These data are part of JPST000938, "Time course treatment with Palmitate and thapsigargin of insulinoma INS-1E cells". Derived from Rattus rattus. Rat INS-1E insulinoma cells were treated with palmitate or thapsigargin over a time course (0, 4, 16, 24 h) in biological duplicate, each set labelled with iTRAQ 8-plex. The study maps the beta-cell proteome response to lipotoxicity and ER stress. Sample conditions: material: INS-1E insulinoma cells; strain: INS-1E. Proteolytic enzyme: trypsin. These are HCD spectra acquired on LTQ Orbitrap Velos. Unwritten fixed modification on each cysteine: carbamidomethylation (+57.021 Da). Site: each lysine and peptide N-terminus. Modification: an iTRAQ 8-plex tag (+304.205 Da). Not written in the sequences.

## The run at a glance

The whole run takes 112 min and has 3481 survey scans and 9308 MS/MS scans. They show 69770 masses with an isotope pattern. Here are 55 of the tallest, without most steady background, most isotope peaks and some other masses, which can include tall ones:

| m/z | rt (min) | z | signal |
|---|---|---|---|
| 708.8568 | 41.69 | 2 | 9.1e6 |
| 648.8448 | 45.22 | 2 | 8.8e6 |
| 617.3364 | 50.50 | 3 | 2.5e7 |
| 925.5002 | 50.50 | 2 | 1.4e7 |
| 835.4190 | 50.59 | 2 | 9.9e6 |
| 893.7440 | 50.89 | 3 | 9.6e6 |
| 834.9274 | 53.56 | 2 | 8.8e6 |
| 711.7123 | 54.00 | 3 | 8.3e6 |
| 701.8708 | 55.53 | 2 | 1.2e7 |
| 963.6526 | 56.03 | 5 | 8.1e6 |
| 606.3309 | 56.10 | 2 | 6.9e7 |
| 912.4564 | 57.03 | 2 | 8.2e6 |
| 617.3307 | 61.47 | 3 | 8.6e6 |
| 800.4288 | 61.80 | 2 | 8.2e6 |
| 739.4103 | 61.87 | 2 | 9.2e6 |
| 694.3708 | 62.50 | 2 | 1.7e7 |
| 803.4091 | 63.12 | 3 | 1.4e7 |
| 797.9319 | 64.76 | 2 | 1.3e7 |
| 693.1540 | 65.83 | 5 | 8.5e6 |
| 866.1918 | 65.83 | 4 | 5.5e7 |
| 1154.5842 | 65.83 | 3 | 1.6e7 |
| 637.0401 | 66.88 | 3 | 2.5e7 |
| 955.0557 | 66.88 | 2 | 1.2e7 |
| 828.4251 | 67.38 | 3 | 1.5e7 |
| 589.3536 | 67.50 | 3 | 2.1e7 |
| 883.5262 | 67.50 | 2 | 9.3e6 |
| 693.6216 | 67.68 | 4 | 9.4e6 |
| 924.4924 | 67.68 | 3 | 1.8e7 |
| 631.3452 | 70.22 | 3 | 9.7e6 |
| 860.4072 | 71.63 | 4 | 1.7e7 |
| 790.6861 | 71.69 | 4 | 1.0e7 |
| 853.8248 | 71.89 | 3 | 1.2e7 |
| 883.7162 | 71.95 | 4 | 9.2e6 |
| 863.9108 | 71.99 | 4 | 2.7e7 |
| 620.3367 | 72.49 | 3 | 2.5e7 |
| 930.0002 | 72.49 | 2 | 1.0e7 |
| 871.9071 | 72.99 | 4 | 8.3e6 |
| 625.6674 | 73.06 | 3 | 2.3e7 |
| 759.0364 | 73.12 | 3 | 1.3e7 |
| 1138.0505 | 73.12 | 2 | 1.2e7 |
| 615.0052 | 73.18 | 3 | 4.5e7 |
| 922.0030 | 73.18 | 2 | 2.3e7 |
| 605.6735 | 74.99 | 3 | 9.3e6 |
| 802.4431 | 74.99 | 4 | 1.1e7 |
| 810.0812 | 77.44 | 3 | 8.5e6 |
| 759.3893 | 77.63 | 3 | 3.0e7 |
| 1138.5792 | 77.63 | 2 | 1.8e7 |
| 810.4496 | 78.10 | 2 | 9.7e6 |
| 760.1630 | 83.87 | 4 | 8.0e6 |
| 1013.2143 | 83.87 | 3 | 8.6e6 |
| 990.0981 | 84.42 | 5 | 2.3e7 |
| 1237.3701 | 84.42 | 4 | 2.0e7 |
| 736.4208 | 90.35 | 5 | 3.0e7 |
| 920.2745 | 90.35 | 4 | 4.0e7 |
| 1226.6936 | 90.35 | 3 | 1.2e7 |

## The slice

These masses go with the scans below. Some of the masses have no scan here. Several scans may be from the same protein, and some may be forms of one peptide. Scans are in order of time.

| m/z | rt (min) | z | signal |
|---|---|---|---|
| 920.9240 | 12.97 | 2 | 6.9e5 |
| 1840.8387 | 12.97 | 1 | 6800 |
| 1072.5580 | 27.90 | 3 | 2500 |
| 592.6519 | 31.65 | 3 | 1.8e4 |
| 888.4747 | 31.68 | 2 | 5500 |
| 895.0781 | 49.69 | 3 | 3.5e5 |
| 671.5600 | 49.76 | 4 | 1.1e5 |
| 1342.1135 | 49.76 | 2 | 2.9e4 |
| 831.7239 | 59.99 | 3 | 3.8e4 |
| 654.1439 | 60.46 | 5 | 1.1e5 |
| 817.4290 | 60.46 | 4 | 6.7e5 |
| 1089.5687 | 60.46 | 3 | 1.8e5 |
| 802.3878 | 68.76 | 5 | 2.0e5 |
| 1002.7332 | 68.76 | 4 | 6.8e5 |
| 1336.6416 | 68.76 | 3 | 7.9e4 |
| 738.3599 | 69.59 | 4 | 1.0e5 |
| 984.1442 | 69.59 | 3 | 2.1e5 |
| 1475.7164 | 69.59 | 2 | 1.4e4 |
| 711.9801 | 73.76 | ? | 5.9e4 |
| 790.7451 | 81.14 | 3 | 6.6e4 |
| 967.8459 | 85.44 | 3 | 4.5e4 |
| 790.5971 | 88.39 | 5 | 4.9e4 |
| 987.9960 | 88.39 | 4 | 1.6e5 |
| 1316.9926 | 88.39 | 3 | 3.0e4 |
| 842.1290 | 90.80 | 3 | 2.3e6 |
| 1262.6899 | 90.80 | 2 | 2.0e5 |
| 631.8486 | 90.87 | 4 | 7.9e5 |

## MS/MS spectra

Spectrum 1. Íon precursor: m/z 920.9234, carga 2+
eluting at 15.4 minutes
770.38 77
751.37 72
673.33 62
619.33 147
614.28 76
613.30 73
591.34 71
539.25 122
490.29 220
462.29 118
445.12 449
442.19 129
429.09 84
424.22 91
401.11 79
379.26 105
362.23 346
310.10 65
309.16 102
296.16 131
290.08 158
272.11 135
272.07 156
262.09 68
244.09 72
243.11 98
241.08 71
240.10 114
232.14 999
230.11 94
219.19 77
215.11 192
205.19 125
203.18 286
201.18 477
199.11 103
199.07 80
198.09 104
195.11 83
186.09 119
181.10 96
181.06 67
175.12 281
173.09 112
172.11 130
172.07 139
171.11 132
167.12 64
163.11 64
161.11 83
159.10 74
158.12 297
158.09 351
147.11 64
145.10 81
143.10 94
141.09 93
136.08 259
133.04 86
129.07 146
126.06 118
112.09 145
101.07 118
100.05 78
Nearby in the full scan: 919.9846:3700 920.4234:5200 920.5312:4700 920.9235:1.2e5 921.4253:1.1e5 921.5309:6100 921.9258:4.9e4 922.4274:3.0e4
Top hit: GQECEYPPTQDGR
Conf.: secure, 99%
From: Methionine aminopeptidase 2 (Metap2, P38062, Rattus norvegicus)
Assigned peaks:
770.38 77 y7
751.37 72 unassigned
673.33 62 y6
619.33 147 b3
614.28 76 unassigned
613.30 73 unassigned
591.34 71 a3
539.25 122 int PPTQD
490.29 220 b2
462.29 118 a2
445.12 449 unassigned
442.19 129 int PTQD
429.09 84 unassigned
424.22 91 int PPTQ
401.11 79 unassigned
379.26 105 unassigned
362.23 346 b1
310.10 65 unassigned
309.16 102 unassigned
296.16 131 int PPT
290.08 158 unassigned
272.11 135 unassigned
272.07 156 unassigned
262.09 68 unassigned
244.09 72 unassigned
243.11 98 unassigned
241.08 71 unassigned
240.10 114 unassigned
232.14 999 y2
230.11 94 unassigned
219.19 77 unassigned
215.11 192 y2-NH3
205.19 125 unassigned
203.18 286 unassigned
201.18 477 unassigned
199.11 103 unassigned
199.07 80 unassigned
198.09 104 unassigned
195.11 83 unassigned
186.09 119 unassigned
181.10 96 unassigned
181.06 67 unassigned
175.12 281 y1
173.09 112 unassigned
172.11 130 unassigned
172.07 139 unassigned
171.11 132 unassigned
167.12 64 unassigned
163.11 64 unassigned
161.11 83 unassigned
159.10 74 unassigned
158.12 297 unassigned
158.09 351 y1-NH3
147.11 64 unassigned
145.10 81 unassigned
143.10 94 unassigned
141.09 93 unassigned
136.08 259 Y immonium
133.04 86 C(cam) immonium
129.07 146 unassigned
126.06 118 unassigned
112.09 145 R-NH3 immonium
101.07 118 Q immonium
100.05 78 unassigned

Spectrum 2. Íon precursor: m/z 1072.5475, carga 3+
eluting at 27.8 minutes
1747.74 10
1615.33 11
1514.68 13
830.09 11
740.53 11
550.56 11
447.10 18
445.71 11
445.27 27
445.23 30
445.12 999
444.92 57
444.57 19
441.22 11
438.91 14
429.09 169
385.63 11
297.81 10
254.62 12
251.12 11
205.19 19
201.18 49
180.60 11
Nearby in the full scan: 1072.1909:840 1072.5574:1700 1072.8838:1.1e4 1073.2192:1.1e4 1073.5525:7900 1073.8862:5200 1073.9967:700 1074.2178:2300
Top hit: no reliable match

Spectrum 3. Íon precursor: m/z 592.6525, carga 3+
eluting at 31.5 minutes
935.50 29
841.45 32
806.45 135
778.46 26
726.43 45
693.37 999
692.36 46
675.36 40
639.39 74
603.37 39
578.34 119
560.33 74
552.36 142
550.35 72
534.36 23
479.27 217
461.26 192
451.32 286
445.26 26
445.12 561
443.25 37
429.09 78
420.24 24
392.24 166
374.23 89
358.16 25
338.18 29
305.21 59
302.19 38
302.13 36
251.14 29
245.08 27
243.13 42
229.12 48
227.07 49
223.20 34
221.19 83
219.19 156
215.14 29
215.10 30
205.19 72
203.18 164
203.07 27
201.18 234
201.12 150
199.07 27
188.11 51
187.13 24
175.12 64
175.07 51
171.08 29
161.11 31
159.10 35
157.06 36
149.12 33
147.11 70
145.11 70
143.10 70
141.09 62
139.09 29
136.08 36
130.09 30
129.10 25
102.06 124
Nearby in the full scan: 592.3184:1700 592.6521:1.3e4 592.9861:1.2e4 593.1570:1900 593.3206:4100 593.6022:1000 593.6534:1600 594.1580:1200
Top hit: SSVDLEDSSTK
Conf.: secure, 99%
From: Biorientation of chromosomes in cell division 1-like 1 (Bod1l1, M0RC54, Rattus norvegicus)
Assigned peaks:
935.50 29 b6
841.45 32 y5
806.45 135 b5
778.46 26 a5
726.43 45 y4
693.37 999 b4
692.36 46 unassigned
675.36 40 b4-H2O
639.39 74 y3
603.37 39 unassigned
578.34 119 b3
560.33 74 b3-H2O
552.36 142 y2
550.35 72 a3
534.36 23 y2-H2O
479.27 217 b2
461.26 192 b2-H2O
451.32 286 y1
445.26 26 unassigned
445.12 561 unassigned
443.25 37 unassigned
429.09 78 unassigned
420.24 24 unassigned
392.24 166 b1
374.23 89 unassigned
358.16 25 int DLE
338.18 29 unassigned
305.21 59 cleaved tag
302.19 38 unassigned
302.13 36 int SVD
251.14 29 unassigned
245.08 27 int ED
243.13 42 int LE
229.12 48 int DL
227.07 49 int ED-H2O
223.20 34 unassigned
221.19 83 unassigned
219.19 156 unassigned
215.14 29 int LE-CO
215.10 30 int VD
205.19 72 unassigned
203.18 164 unassigned
203.07 27 int DS
201.18 234 unassigned
201.12 150 int DL-CO
199.07 27 unassigned
188.11 51 unassigned
187.13 24 unassigned
175.12 64 unassigned
175.07 51 int SS
171.08 29 unassigned
161.11 31 unassigned
159.10 35 unassigned
157.06 36 int SS-H2O
149.12 33 unassigned
147.11 70 unassigned
145.11 70 unassigned
143.10 70 unassigned
141.09 62 unassigned
139.09 29 unassigned
136.08 36 unassigned
130.09 30 unassigned
129.10 25 unassigned
102.06 124 E immonium

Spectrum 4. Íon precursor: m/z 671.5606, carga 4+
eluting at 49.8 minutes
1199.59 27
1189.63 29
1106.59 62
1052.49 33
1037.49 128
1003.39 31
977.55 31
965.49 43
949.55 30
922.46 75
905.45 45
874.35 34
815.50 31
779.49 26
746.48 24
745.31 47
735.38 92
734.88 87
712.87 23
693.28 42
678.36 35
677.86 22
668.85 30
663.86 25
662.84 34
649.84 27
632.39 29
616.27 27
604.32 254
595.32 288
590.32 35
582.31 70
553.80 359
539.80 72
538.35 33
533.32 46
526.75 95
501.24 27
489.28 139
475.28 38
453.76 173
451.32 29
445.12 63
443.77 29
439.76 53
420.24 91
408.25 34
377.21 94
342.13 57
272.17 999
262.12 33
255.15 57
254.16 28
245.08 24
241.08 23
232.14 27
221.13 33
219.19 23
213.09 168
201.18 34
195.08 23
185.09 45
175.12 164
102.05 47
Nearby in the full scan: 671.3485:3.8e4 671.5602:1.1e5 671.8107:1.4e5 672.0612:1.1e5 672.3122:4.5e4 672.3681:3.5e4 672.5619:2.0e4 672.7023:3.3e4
Top hit: RVSVCAETFNPDEEEDNDPR
Conf.: secure, 99%
From: cAMP-dependent protein kinase type II-alpha regulatory subunit (Prkar2a, P12368, Rattus norvegicus)
Assigned peaks:
1199.59 27 unassigned
1189.63 29 b8-H2O
1106.59 62 b7
1052.49 33 unassigned
1037.49 128 unassigned
1003.39 31 y8
977.55 31 b6
965.49 43 unassigned
949.55 30 a6
922.46 75 unassigned
905.45 45 b13^2
874.35 34 y7
815.50 31 unassigned
779.49 26 unassigned
746.48 24 b4
745.31 47 y6
735.38 92 b10^2 isotope
734.88 87 b10^2
712.87 23 unassigned
693.28 42 unassigned
678.36 35 b9^2 isotope
677.86 22 b9^2
668.85 30 b9-H2O^2
663.86 25 unassigned
662.84 34 unassigned
649.84 27 unassigned
632.39 29 unassigned
616.27 27 y5
604.32 254 b8^2
595.32 288 b8-H2O^2
590.32 35 unassigned
582.31 70 unassigned
553.80 359 b7^2
539.80 72 unassigned
538.35 33 unassigned
533.32 46 unassigned
526.75 95 unassigned
501.24 27 y4
489.28 139 b6^2
475.28 38 unassigned
453.76 173 b5^2
451.32 29 unassigned
445.12 63 unassigned
443.77 29 unassigned
439.76 53 unassigned
420.24 91 unassigned
408.25 34 unassigned
377.21 94 unassigned
342.13 57 int PDE
272.17 999 y2
262.12 33 int FN
255.15 57 y2-NH3
254.16 28 y2-H2O
245.08 24 int DE
241.08 23 unassigned
232.14 27 unassigned
221.13 33 unassigned
219.19 23 unassigned
213.09 168 int PD
201.18 34 unassigned
195.08 23 unassigned
185.09 45 int PD-CO
175.12 164 y1
102.05 47 E immonium

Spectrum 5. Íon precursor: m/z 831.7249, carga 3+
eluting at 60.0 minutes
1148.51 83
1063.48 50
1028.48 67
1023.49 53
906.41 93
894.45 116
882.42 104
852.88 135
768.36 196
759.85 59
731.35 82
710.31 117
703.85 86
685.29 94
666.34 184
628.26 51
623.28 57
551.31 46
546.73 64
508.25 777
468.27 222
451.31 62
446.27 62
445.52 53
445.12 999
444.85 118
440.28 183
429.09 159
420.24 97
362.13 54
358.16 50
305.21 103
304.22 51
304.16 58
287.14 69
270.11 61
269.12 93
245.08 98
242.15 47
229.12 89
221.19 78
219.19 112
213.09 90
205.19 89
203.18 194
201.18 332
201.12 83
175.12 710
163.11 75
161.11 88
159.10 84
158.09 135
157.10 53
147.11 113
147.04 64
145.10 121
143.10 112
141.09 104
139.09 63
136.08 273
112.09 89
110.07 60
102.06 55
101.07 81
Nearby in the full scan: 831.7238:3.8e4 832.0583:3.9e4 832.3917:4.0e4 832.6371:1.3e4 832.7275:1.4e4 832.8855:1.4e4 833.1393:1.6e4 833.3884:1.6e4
Top hit: YM[+15.9949]DLDELQNQGRSDGFER
Conf.: secure, 99%
From: Ubiquitin carboxyl-terminal hydrolase 54 (Usp54, Q6IE24, Rattus norvegicus)
Assigned peaks:
1148.51 83 y10-NH3
1063.48 50 unassigned
1028.48 67 unassigned
1023.49 53 b6-CH4SO
906.41 93 y8-NH3
894.45 116 b5-CH4SO
882.42 104 y15^2
852.88 135 unassigned
768.36 196 y13^2
759.85 59 y13-NH3^2
731.35 82 unassigned
710.31 117 y6
703.85 86 y12^2
685.29 94 unassigned
666.34 184 b3-CH4SO
628.26 51 unassigned
623.28 57 y5
551.31 46 b2-CH4SO
546.73 64 unassigned
508.25 777 y4
468.27 222 b1
451.31 62 unassigned
446.27 62 unassigned
445.52 53 unassigned
445.12 999 unassigned
444.85 118 unassigned
440.28 183 a1
429.09 159 unassigned
420.24 97 unassigned
362.13 54 unassigned
358.16 50 int LDE
305.21 103 cleaved tag
304.22 51 unassigned
304.16 58 y2
287.14 69 y2-NH3
270.11 61 unassigned
269.12 93 unassigned
245.08 98 unassigned
242.15 47 unassigned
229.12 89 unassigned
221.19 78 unassigned
219.19 112 unassigned
213.09 90 unassigned
205.19 89 unassigned
203.18 194 unassigned
201.18 332 unassigned
201.12 83 unassigned
175.12 710 y1
163.11 75 unassigned
161.11 88 unassigned
159.10 84 unassigned
158.09 135 y1-NH3
157.10 53 unassigned
147.11 113 unassigned
147.04 64 unassigned
145.10 121 unassigned
143.10 112 unassigned
141.09 104 unassigned
139.09 63 unassigned
136.08 273 Y immonium
112.09 89 R-NH3 immonium
110.07 60 unassigned
102.06 55 E immonium
101.07 81 Q immonium

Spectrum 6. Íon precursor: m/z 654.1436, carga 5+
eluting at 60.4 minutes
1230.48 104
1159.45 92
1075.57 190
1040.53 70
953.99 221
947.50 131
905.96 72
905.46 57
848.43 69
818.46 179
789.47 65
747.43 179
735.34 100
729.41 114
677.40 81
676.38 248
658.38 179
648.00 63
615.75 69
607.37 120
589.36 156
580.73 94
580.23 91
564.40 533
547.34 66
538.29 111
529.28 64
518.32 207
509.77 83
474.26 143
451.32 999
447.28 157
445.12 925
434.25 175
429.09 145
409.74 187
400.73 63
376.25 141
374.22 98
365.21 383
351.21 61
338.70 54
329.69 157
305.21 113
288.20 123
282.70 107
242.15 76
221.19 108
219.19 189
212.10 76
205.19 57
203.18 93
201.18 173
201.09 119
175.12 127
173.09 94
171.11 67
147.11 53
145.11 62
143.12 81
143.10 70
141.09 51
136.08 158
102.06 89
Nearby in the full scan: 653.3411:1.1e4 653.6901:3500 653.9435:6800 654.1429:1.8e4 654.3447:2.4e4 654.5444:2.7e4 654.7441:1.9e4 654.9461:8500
Top hit: AAAASAAEAGIATPGTEGERDSDDALLK
Conf.: probable, 90%
From: 26S proteasome non-ATPase regulatory subunit 4 (Psmd4, A6K2U1, Rattus norvegicus)
Assigned peaks:
1230.48 104 unassigned
1159.45 92 unassigned
1075.57 190 b10
1040.53 70 unassigned
953.99 221 y15^2
947.50 131 b8
905.96 72 y14^2 isotope
905.46 57 y14^2
848.43 69 unassigned
818.46 179 b7
789.47 65 unassigned
747.43 179 b6
735.34 100 unassigned
729.41 114 b6-H2O
677.40 81 unassigned
676.38 248 b5
658.38 179 b5-H2O
648.00 63 unassigned
615.75 69 unassigned
607.37 120 unassigned
589.36 156 b4
580.73 94 unassigned
580.23 91 unassigned
564.40 533 y2
547.34 66 unassigned
538.29 111 unassigned
529.28 64 unassigned
518.32 207 b3
509.77 83 unassigned
474.26 143 unassigned
451.32 999 y1
447.28 157 b2
445.12 925 unassigned
434.25 175 unassigned
429.09 145 unassigned
409.74 187 unassigned
400.73 63 unassigned
376.25 141 b1
374.22 98 unassigned
365.21 383 unassigned
351.21 61 unassigned
338.70 54 unassigned
329.69 157 unassigned
305.21 113 cleaved tag
288.20 123 unassigned
282.70 107 y2^2
242.15 76 int AGI
221.19 108 unassigned
219.19 189 unassigned
212.10 76 unassigned
205.19 57 unassigned
203.18 93 unassigned
201.18 173 unassigned
201.09 119 unassigned
175.12 127 unassigned
173.09 94 unassigned
171.11 67 unassigned
147.11 53 unassigned
145.11 62 unassigned
143.12 81 unassigned
143.10 70 unassigned
141.09 51 unassigned
136.08 158 unassigned
102.06 89 E immonium

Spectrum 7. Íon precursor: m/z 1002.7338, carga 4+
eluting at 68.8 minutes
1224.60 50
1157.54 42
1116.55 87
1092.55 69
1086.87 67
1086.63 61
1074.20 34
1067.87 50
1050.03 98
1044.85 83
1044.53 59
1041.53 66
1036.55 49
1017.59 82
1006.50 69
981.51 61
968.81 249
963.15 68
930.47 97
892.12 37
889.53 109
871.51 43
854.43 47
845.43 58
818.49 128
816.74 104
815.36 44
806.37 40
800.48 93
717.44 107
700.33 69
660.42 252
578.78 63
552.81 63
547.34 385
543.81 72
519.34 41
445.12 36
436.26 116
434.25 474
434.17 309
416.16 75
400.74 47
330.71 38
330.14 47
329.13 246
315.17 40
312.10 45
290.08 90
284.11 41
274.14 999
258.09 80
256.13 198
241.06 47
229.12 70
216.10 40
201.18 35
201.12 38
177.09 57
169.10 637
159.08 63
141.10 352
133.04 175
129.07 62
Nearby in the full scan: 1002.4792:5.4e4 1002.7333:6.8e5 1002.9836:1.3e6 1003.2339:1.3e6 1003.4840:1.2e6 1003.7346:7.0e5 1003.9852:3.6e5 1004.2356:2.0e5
Top hit: EILGTAQSVGCNVDGRHPHDIIDDINSGAVECPAS
Conf.: secure, 99%
From: Large ribosomal subunit protein uL11 (Rpl12, P23358, Rattus norvegicus)
Assigned peaks:
1224.60 50 b20^2
1157.54 42 unassigned
1116.55 87 unassigned
1092.55 69 b28^3
1086.87 67 unassigned
1086.63 61 b8-H2O
1074.20 34 unassigned
1067.87 50 unassigned
1050.03 98 b17^2
1044.85 83 b26^3 isotope
1044.53 59 b26^3
1041.53 66 b17-NH3^2
1036.55 49 unassigned
1017.59 82 b7
1006.50 69 b25^3
981.51 61 b16^2
968.81 249 b24^3
963.15 68 unassigned
930.47 97 b23^3
892.12 37 b22^3
889.53 109 b6
871.51 43 b6-H2O
854.43 47 b21^3
845.43 58 unassigned
818.49 128 b5
816.74 104 b20^3
815.36 44 unassigned
806.37 40 unassigned
800.48 93 b5-H2O
717.44 107 b4
700.33 69 unassigned
660.42 252 b3
578.78 63 unassigned
552.81 63 unassigned
547.34 385 b2
543.81 72 unassigned
519.34 41 a2
445.12 36 unassigned
436.26 116 unassigned
434.25 474 b1
434.17 309 y4
416.16 75 y4-H2O
400.74 47 unassigned
330.71 38 unassigned
330.14 47 int NSGA
329.13 246 int CPA
315.17 40 int QSV
312.10 45 unassigned
290.08 90 int EC
284.11 41 unassigned
274.14 999 y3
258.09 80 int CP
256.13 198 y3-H2O
241.06 47 unassigned
229.12 70 int DI
216.10 40 int QS
201.18 35 unassigned
201.12 38 int DI-CO
177.09 57 y2
169.10 637 int PA
159.08 63 y2-H2O
141.10 352 int PA-CO
133.04 175 C(cam) immonium
129.07 62 int GA

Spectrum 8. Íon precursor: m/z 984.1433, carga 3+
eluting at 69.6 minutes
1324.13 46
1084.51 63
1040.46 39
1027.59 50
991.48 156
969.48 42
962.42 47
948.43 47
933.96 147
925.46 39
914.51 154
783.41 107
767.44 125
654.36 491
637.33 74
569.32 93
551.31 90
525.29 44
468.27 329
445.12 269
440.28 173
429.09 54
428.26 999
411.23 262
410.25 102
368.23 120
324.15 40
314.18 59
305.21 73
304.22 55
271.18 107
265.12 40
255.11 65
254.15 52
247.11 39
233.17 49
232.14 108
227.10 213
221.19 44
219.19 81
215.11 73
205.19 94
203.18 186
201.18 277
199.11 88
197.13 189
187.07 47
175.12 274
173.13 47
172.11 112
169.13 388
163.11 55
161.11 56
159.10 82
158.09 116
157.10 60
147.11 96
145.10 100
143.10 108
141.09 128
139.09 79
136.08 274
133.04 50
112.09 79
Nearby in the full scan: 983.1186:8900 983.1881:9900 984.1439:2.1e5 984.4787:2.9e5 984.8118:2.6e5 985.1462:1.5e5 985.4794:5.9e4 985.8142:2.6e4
Top hit: YTVDADDRSGEYSCIFLPEPVGR
Conf.: secure, 99%
From: Basigin (Bsg, P26453, Rattus norvegicus)
Assigned peaks:
1324.13 46 unassigned
1084.51 63 b7
1040.46 39 unassigned
1027.59 50 y9
991.48 156 y17^2
969.48 42 b6
962.42 47 b14^2
948.43 47 unassigned
933.96 147 y16^2
925.46 39 y16-NH3^2
914.51 154 y8
783.41 107 b4
767.44 125 y7
654.36 491 y6
637.33 74 y6-NH3
569.32 93 b2
551.31 90 b2-H2O
525.29 44 unassigned
468.27 329 b1
445.12 269 unassigned
440.28 173 a1
429.09 54 unassigned
428.26 999 y4
411.23 262 y4-NH3
410.25 102 y4-H2O
368.23 120 unassigned
324.15 40 int PEP
314.18 59 y3-NH3
305.21 73 cleaved tag
304.22 55 unassigned
271.18 107 unassigned
265.12 40 unassigned
255.11 65 unassigned
254.15 52 int PVG
247.11 39 unassigned
233.17 49 unassigned
232.14 108 y2
227.10 213 int PE
221.19 44 unassigned
219.19 81 unassigned
215.11 73 y2-NH3
205.19 94 unassigned
203.18 186 unassigned
201.18 277 unassigned
199.11 88 int PE-CO
197.13 189 int PV
187.07 47 int DA
175.12 274 y1
173.13 47 unassigned
172.11 112 unassigned
169.13 388 int PV-CO
163.11 55 unassigned
161.11 56 unassigned
159.10 82 unassigned
158.09 116 y1-NH3
157.10 60 int VG
147.11 96 unassigned
145.10 100 unassigned
143.10 108 unassigned
141.09 128 unassigned
139.09 79 unassigned
136.08 274 Y immonium
133.04 50 C(cam) immonium
112.09 79 R-NH3 immonium

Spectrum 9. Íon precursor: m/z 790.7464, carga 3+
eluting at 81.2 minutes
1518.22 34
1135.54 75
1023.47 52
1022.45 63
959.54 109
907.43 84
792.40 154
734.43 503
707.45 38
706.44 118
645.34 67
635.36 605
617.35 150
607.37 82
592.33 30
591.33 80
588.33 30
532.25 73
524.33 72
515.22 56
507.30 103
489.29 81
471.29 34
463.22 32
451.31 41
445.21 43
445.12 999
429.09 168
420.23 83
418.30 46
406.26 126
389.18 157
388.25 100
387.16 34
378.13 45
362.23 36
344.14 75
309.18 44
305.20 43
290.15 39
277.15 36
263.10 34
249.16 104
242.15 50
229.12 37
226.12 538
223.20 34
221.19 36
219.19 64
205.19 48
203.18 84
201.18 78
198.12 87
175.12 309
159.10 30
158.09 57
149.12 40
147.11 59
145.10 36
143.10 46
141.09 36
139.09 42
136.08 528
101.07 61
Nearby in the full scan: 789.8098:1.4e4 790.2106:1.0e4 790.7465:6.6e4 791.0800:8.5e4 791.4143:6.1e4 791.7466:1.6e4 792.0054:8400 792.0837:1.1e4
Top hit: TTQVPQYILDDFIQNDR
Conf.: secure, 99%
From: ATP-dependent RNA helicase A (Dhx9, A0A8I6ABZ7, Rattus norvegicus)
Assigned peaks:
1518.22 34 unassigned
1135.54 75 y9
1023.47 52 unassigned
1022.45 63 y8
959.54 109 b6
907.43 84 y7
792.40 154 y6
734.43 503 b4
707.45 38 a4 isotope
706.44 118 a4
645.34 67 y5
635.36 605 b3
617.35 150 b3-H2O
607.37 82 a3
592.33 30 unassigned
591.33 80 unassigned
588.33 30 unassigned
532.25 73 y4
524.33 72 unassigned
515.22 56 y4-NH3
507.30 103 b2
489.29 81 b2-H2O
471.29 34 unassigned
463.22 32 unassigned
451.31 41 unassigned
445.21 43 y7-H2O^2
445.12 999 unassigned
429.09 168 unassigned
420.23 83 unassigned
418.30 46 unassigned
406.26 126 b1
389.18 157 int PQY
388.25 100 unassigned
387.16 34 y3-NH3
378.13 45 int DDF
362.23 36 unassigned
344.14 75 int LDD
309.18 44 unassigned
305.20 43 unassigned
290.15 39 y2
277.15 36 int YI
263.10 34 int DF
249.16 104 int YI-CO
242.15 50 int IQ
229.12 37 int LD
226.12 538 int PQ
223.20 34 unassigned
221.19 36 unassigned
219.19 64 unassigned
205.19 48 unassigned
203.18 84 unassigned
201.18 78 unassigned
198.12 87 int PQ-CO
175.12 309 y1
159.10 30 unassigned
158.09 57 y1-NH3
149.12 40 unassigned
147.11 59 unassigned
145.10 36 unassigned
143.10 46 unassigned
141.09 36 unassigned
139.09 42 unassigned
136.08 528 Y immonium
101.07 61 Q immonium

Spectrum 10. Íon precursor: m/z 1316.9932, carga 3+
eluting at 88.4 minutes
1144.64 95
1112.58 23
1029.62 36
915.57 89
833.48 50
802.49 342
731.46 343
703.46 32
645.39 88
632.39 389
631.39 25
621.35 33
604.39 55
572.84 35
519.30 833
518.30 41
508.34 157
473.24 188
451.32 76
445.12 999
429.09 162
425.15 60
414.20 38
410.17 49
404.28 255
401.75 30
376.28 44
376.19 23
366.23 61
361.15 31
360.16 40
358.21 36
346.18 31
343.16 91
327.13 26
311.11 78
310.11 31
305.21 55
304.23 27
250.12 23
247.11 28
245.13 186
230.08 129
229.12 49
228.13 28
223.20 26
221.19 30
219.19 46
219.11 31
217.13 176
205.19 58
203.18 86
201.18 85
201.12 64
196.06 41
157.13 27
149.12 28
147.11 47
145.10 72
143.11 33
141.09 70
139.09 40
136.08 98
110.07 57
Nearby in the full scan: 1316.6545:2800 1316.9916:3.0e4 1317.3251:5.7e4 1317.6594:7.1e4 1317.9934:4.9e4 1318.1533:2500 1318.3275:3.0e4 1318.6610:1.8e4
Top hit: VDIVAINDPFIDLNYM[+15.9949]VYM[+15.9949]FQYDSTHGK
Conf.: probable, 90%
From: Glyceraldehyde-3-phosphate dehydrogenase (Gapdh, P04797, Rattus norvegicus)
Assigned peaks:
1144.64 95 b8
1112.58 23 unassigned
1029.62 36 b7
915.57 89 b6
833.48 50 y5
802.49 342 b5
731.46 343 b4
703.46 32 a4
645.39 88 y3
632.39 389 b3
631.39 25 unassigned
621.35 33 unassigned
604.39 55 a3
572.84 35 unassigned
519.30 833 b2
518.30 41 unassigned
508.34 157 y2
473.24 188 int DPFI
451.32 76 y1
445.12 999 unassigned
429.09 162 unassigned
425.15 60 int NYM[+15.9949]
414.20 38 int AIND
410.17 49 int YM[+15.9949]V
404.28 255 b1
401.75 30 unassigned
376.28 44 a1
376.19 23 int FID
366.23 61 unassigned
361.15 31 unassigned
360.16 40 int DPF
358.21 36 int PFI
346.18 31 unassigned
343.16 91 int IND
327.13 26 int NDP
311.11 78 int YM[+15.9949]
310.11 31 unassigned
305.21 55 cleaved tag
304.23 27 unassigned
250.12 23 unassigned
247.11 28 int M[+15.9949]V
245.13 186 int PF
230.08 129 unassigned
229.12 49 int DI
228.13 28 int IN
223.20 26 unassigned
221.19 30 unassigned
219.19 46 unassigned
219.11 31 int M[+15.9949]V-CO
217.13 176 int PF-CO
205.19 58 unassigned
203.18 86 unassigned
201.18 85 unassigned
201.12 64 int DI-CO
196.06 41 unassigned
157.13 27 unassigned
149.12 28 unassigned
147.11 47 unassigned
145.10 72 unassigned
143.11 33 unassigned
141.09 70 unassigned
139.09 40 unassigned
136.08 98 Y immonium
110.07 57 H immonium

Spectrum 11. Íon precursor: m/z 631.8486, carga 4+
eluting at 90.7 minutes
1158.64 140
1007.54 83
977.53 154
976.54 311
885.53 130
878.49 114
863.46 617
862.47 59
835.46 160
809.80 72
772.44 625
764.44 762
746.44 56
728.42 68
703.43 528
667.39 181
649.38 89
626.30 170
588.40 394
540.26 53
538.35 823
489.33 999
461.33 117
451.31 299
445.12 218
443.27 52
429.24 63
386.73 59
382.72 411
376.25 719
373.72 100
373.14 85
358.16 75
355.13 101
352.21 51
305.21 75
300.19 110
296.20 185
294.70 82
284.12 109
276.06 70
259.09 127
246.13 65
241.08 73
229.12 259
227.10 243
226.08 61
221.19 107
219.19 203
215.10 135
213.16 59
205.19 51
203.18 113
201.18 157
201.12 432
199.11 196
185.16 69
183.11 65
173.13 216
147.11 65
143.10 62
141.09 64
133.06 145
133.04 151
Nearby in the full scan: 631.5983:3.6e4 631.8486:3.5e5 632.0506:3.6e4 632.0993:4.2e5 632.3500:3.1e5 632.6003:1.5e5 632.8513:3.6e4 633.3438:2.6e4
Top hit: AIVDCIISIVEENPESK
Conf.: secure, 99%
From: Coatomer subunit gamma-2 (Copg2, D4ABY2, Rattus norvegicus)
Assigned peaks:
1158.64 140 b8-H2O
1007.54 83 unassigned
977.53 154 b6 isotope
976.54 311 b6
885.53 130 unassigned
878.49 114 unassigned
863.46 617 b5
862.47 59 unassigned
835.46 160 a5
809.80 72 unassigned
772.44 625 unassigned
764.44 762 y4
746.44 56 y4-H2O
728.42 68 unassigned
703.43 528 b4
667.39 181 y3
649.38 89 y3-H2O
626.30 170 unassigned
588.40 394 b3
540.26 53 unassigned
538.35 823 y2
489.33 999 b2
461.33 117 a2
451.31 299 y1
445.12 218 unassigned
443.27 52 unassigned
429.24 63 int SIVE
386.73 59 unassigned
382.72 411 y4^2
376.25 719 b1
373.72 100 y4-H2O^2
373.14 85 int EEN
358.16 75 int VEE
355.13 101 int EEN-H2O
352.21 51 unassigned
305.21 75 cleaved tag
300.19 110 int SIV
296.20 185 unassigned
294.70 82 unassigned
284.12 109 unassigned
276.06 70 int DC
259.09 127 int EE
246.13 65 unassigned
241.08 73 int EE-H2O
229.12 259 int VE
227.10 243 int PE
226.08 61 unassigned
221.19 107 unassigned
219.19 203 unassigned
215.10 135 int VD
213.16 59 int IV
205.19 51 unassigned
203.18 113 unassigned
201.18 157 unassigned
201.12 432 int IS
199.11 196 int PE-CO
185.16 69 int IV-CO
183.11 65 int IS-H2O
173.13 216 int IS-CO
147.11 65 unassigned
143.10 62 unassigned
141.09 64 unassigned
133.06 145 unassigned
133.04 151 C(cam) immonium

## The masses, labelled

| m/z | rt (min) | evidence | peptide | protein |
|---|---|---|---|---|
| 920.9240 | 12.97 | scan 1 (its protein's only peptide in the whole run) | GQECEYPPTQDGR | Metap2 (rests on one peptide) |
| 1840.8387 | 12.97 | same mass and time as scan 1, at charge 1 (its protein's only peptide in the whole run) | GQECEYPPTQDGR | Metap2 (rests on one peptide) |
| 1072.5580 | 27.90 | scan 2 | unknown | - |
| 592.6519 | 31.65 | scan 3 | SSVDLEDSSTK | Bod1l1 |
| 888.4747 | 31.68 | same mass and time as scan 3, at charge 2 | SSVDLEDSSTK | Bod1l1 |
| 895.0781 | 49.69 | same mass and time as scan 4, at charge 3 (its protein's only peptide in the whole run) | RVSVCAETFNPDEEEDNDPR | Prkar2a (rests on one peptide) |
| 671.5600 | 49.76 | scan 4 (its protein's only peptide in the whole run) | RVSVCAETFNPDEEEDNDPR | Prkar2a (rests on one peptide) |
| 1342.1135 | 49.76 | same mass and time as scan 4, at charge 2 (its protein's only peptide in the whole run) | RVSVCAETFNPDEEEDNDPR | Prkar2a (rests on one peptide) |
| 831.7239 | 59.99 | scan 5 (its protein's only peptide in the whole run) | YM[+15.9949]DLDELQNQGRSDGFER | Usp54 (rests on one peptide) |
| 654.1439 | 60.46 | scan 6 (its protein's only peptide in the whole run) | AAAASAAEAGIATPGTEGERDSDDALLK | Psmd4 (rests on one peptide) |
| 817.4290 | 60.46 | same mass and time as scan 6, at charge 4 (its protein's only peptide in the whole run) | AAAASAAEAGIATPGTEGERDSDDALLK | Psmd4 (rests on one peptide) |
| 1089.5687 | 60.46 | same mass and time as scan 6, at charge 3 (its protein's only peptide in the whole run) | AAAASAAEAGIATPGTEGERDSDDALLK | Psmd4 (rests on one peptide) |
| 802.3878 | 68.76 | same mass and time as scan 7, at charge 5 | EILGTAQSVGCNVDGRHPHDIIDDINSGAVECPAS | Rpl12 |
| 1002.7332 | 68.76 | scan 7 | EILGTAQSVGCNVDGRHPHDIIDDINSGAVECPAS | Rpl12 |
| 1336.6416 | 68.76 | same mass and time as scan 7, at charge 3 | EILGTAQSVGCNVDGRHPHDIIDDINSGAVECPAS | Rpl12 |
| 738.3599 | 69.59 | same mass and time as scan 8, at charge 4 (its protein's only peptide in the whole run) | YTVDADDRSGEYSCIFLPEPVGR | Bsg (rests on one peptide) |
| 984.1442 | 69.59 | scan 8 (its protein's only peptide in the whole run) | YTVDADDRSGEYSCIFLPEPVGR | Bsg (rests on one peptide) |
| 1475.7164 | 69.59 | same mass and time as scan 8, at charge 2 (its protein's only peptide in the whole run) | YTVDADDRSGEYSCIFLPEPVGR | Bsg (rests on one peptide) |
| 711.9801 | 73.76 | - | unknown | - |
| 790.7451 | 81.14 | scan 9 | TTQVPQYILDDFIQNDR | Dhx9 |
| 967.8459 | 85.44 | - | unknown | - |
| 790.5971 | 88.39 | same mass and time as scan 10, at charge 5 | VDIVAINDPFIDLNYM[+15.9949]VYM[+15.9949]FQYDSTHGK | Gapdh |
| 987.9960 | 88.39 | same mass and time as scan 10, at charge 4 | VDIVAINDPFIDLNYM[+15.9949]VYM[+15.9949]FQYDSTHGK | Gapdh |
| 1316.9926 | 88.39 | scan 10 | VDIVAINDPFIDLNYM[+15.9949]VYM[+15.9949]FQYDSTHGK | Gapdh |
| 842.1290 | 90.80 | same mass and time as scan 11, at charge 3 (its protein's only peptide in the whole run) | AIVDCIISIVEENPESK | Copg2 (rests on one peptide) |
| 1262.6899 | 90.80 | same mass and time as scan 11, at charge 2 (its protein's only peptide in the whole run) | AIVDCIISIVEENPESK | Copg2 (rests on one peptide) |
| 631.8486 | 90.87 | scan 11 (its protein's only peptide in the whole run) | AIVDCIISIVEENPESK | Copg2 (rests on one peptide) |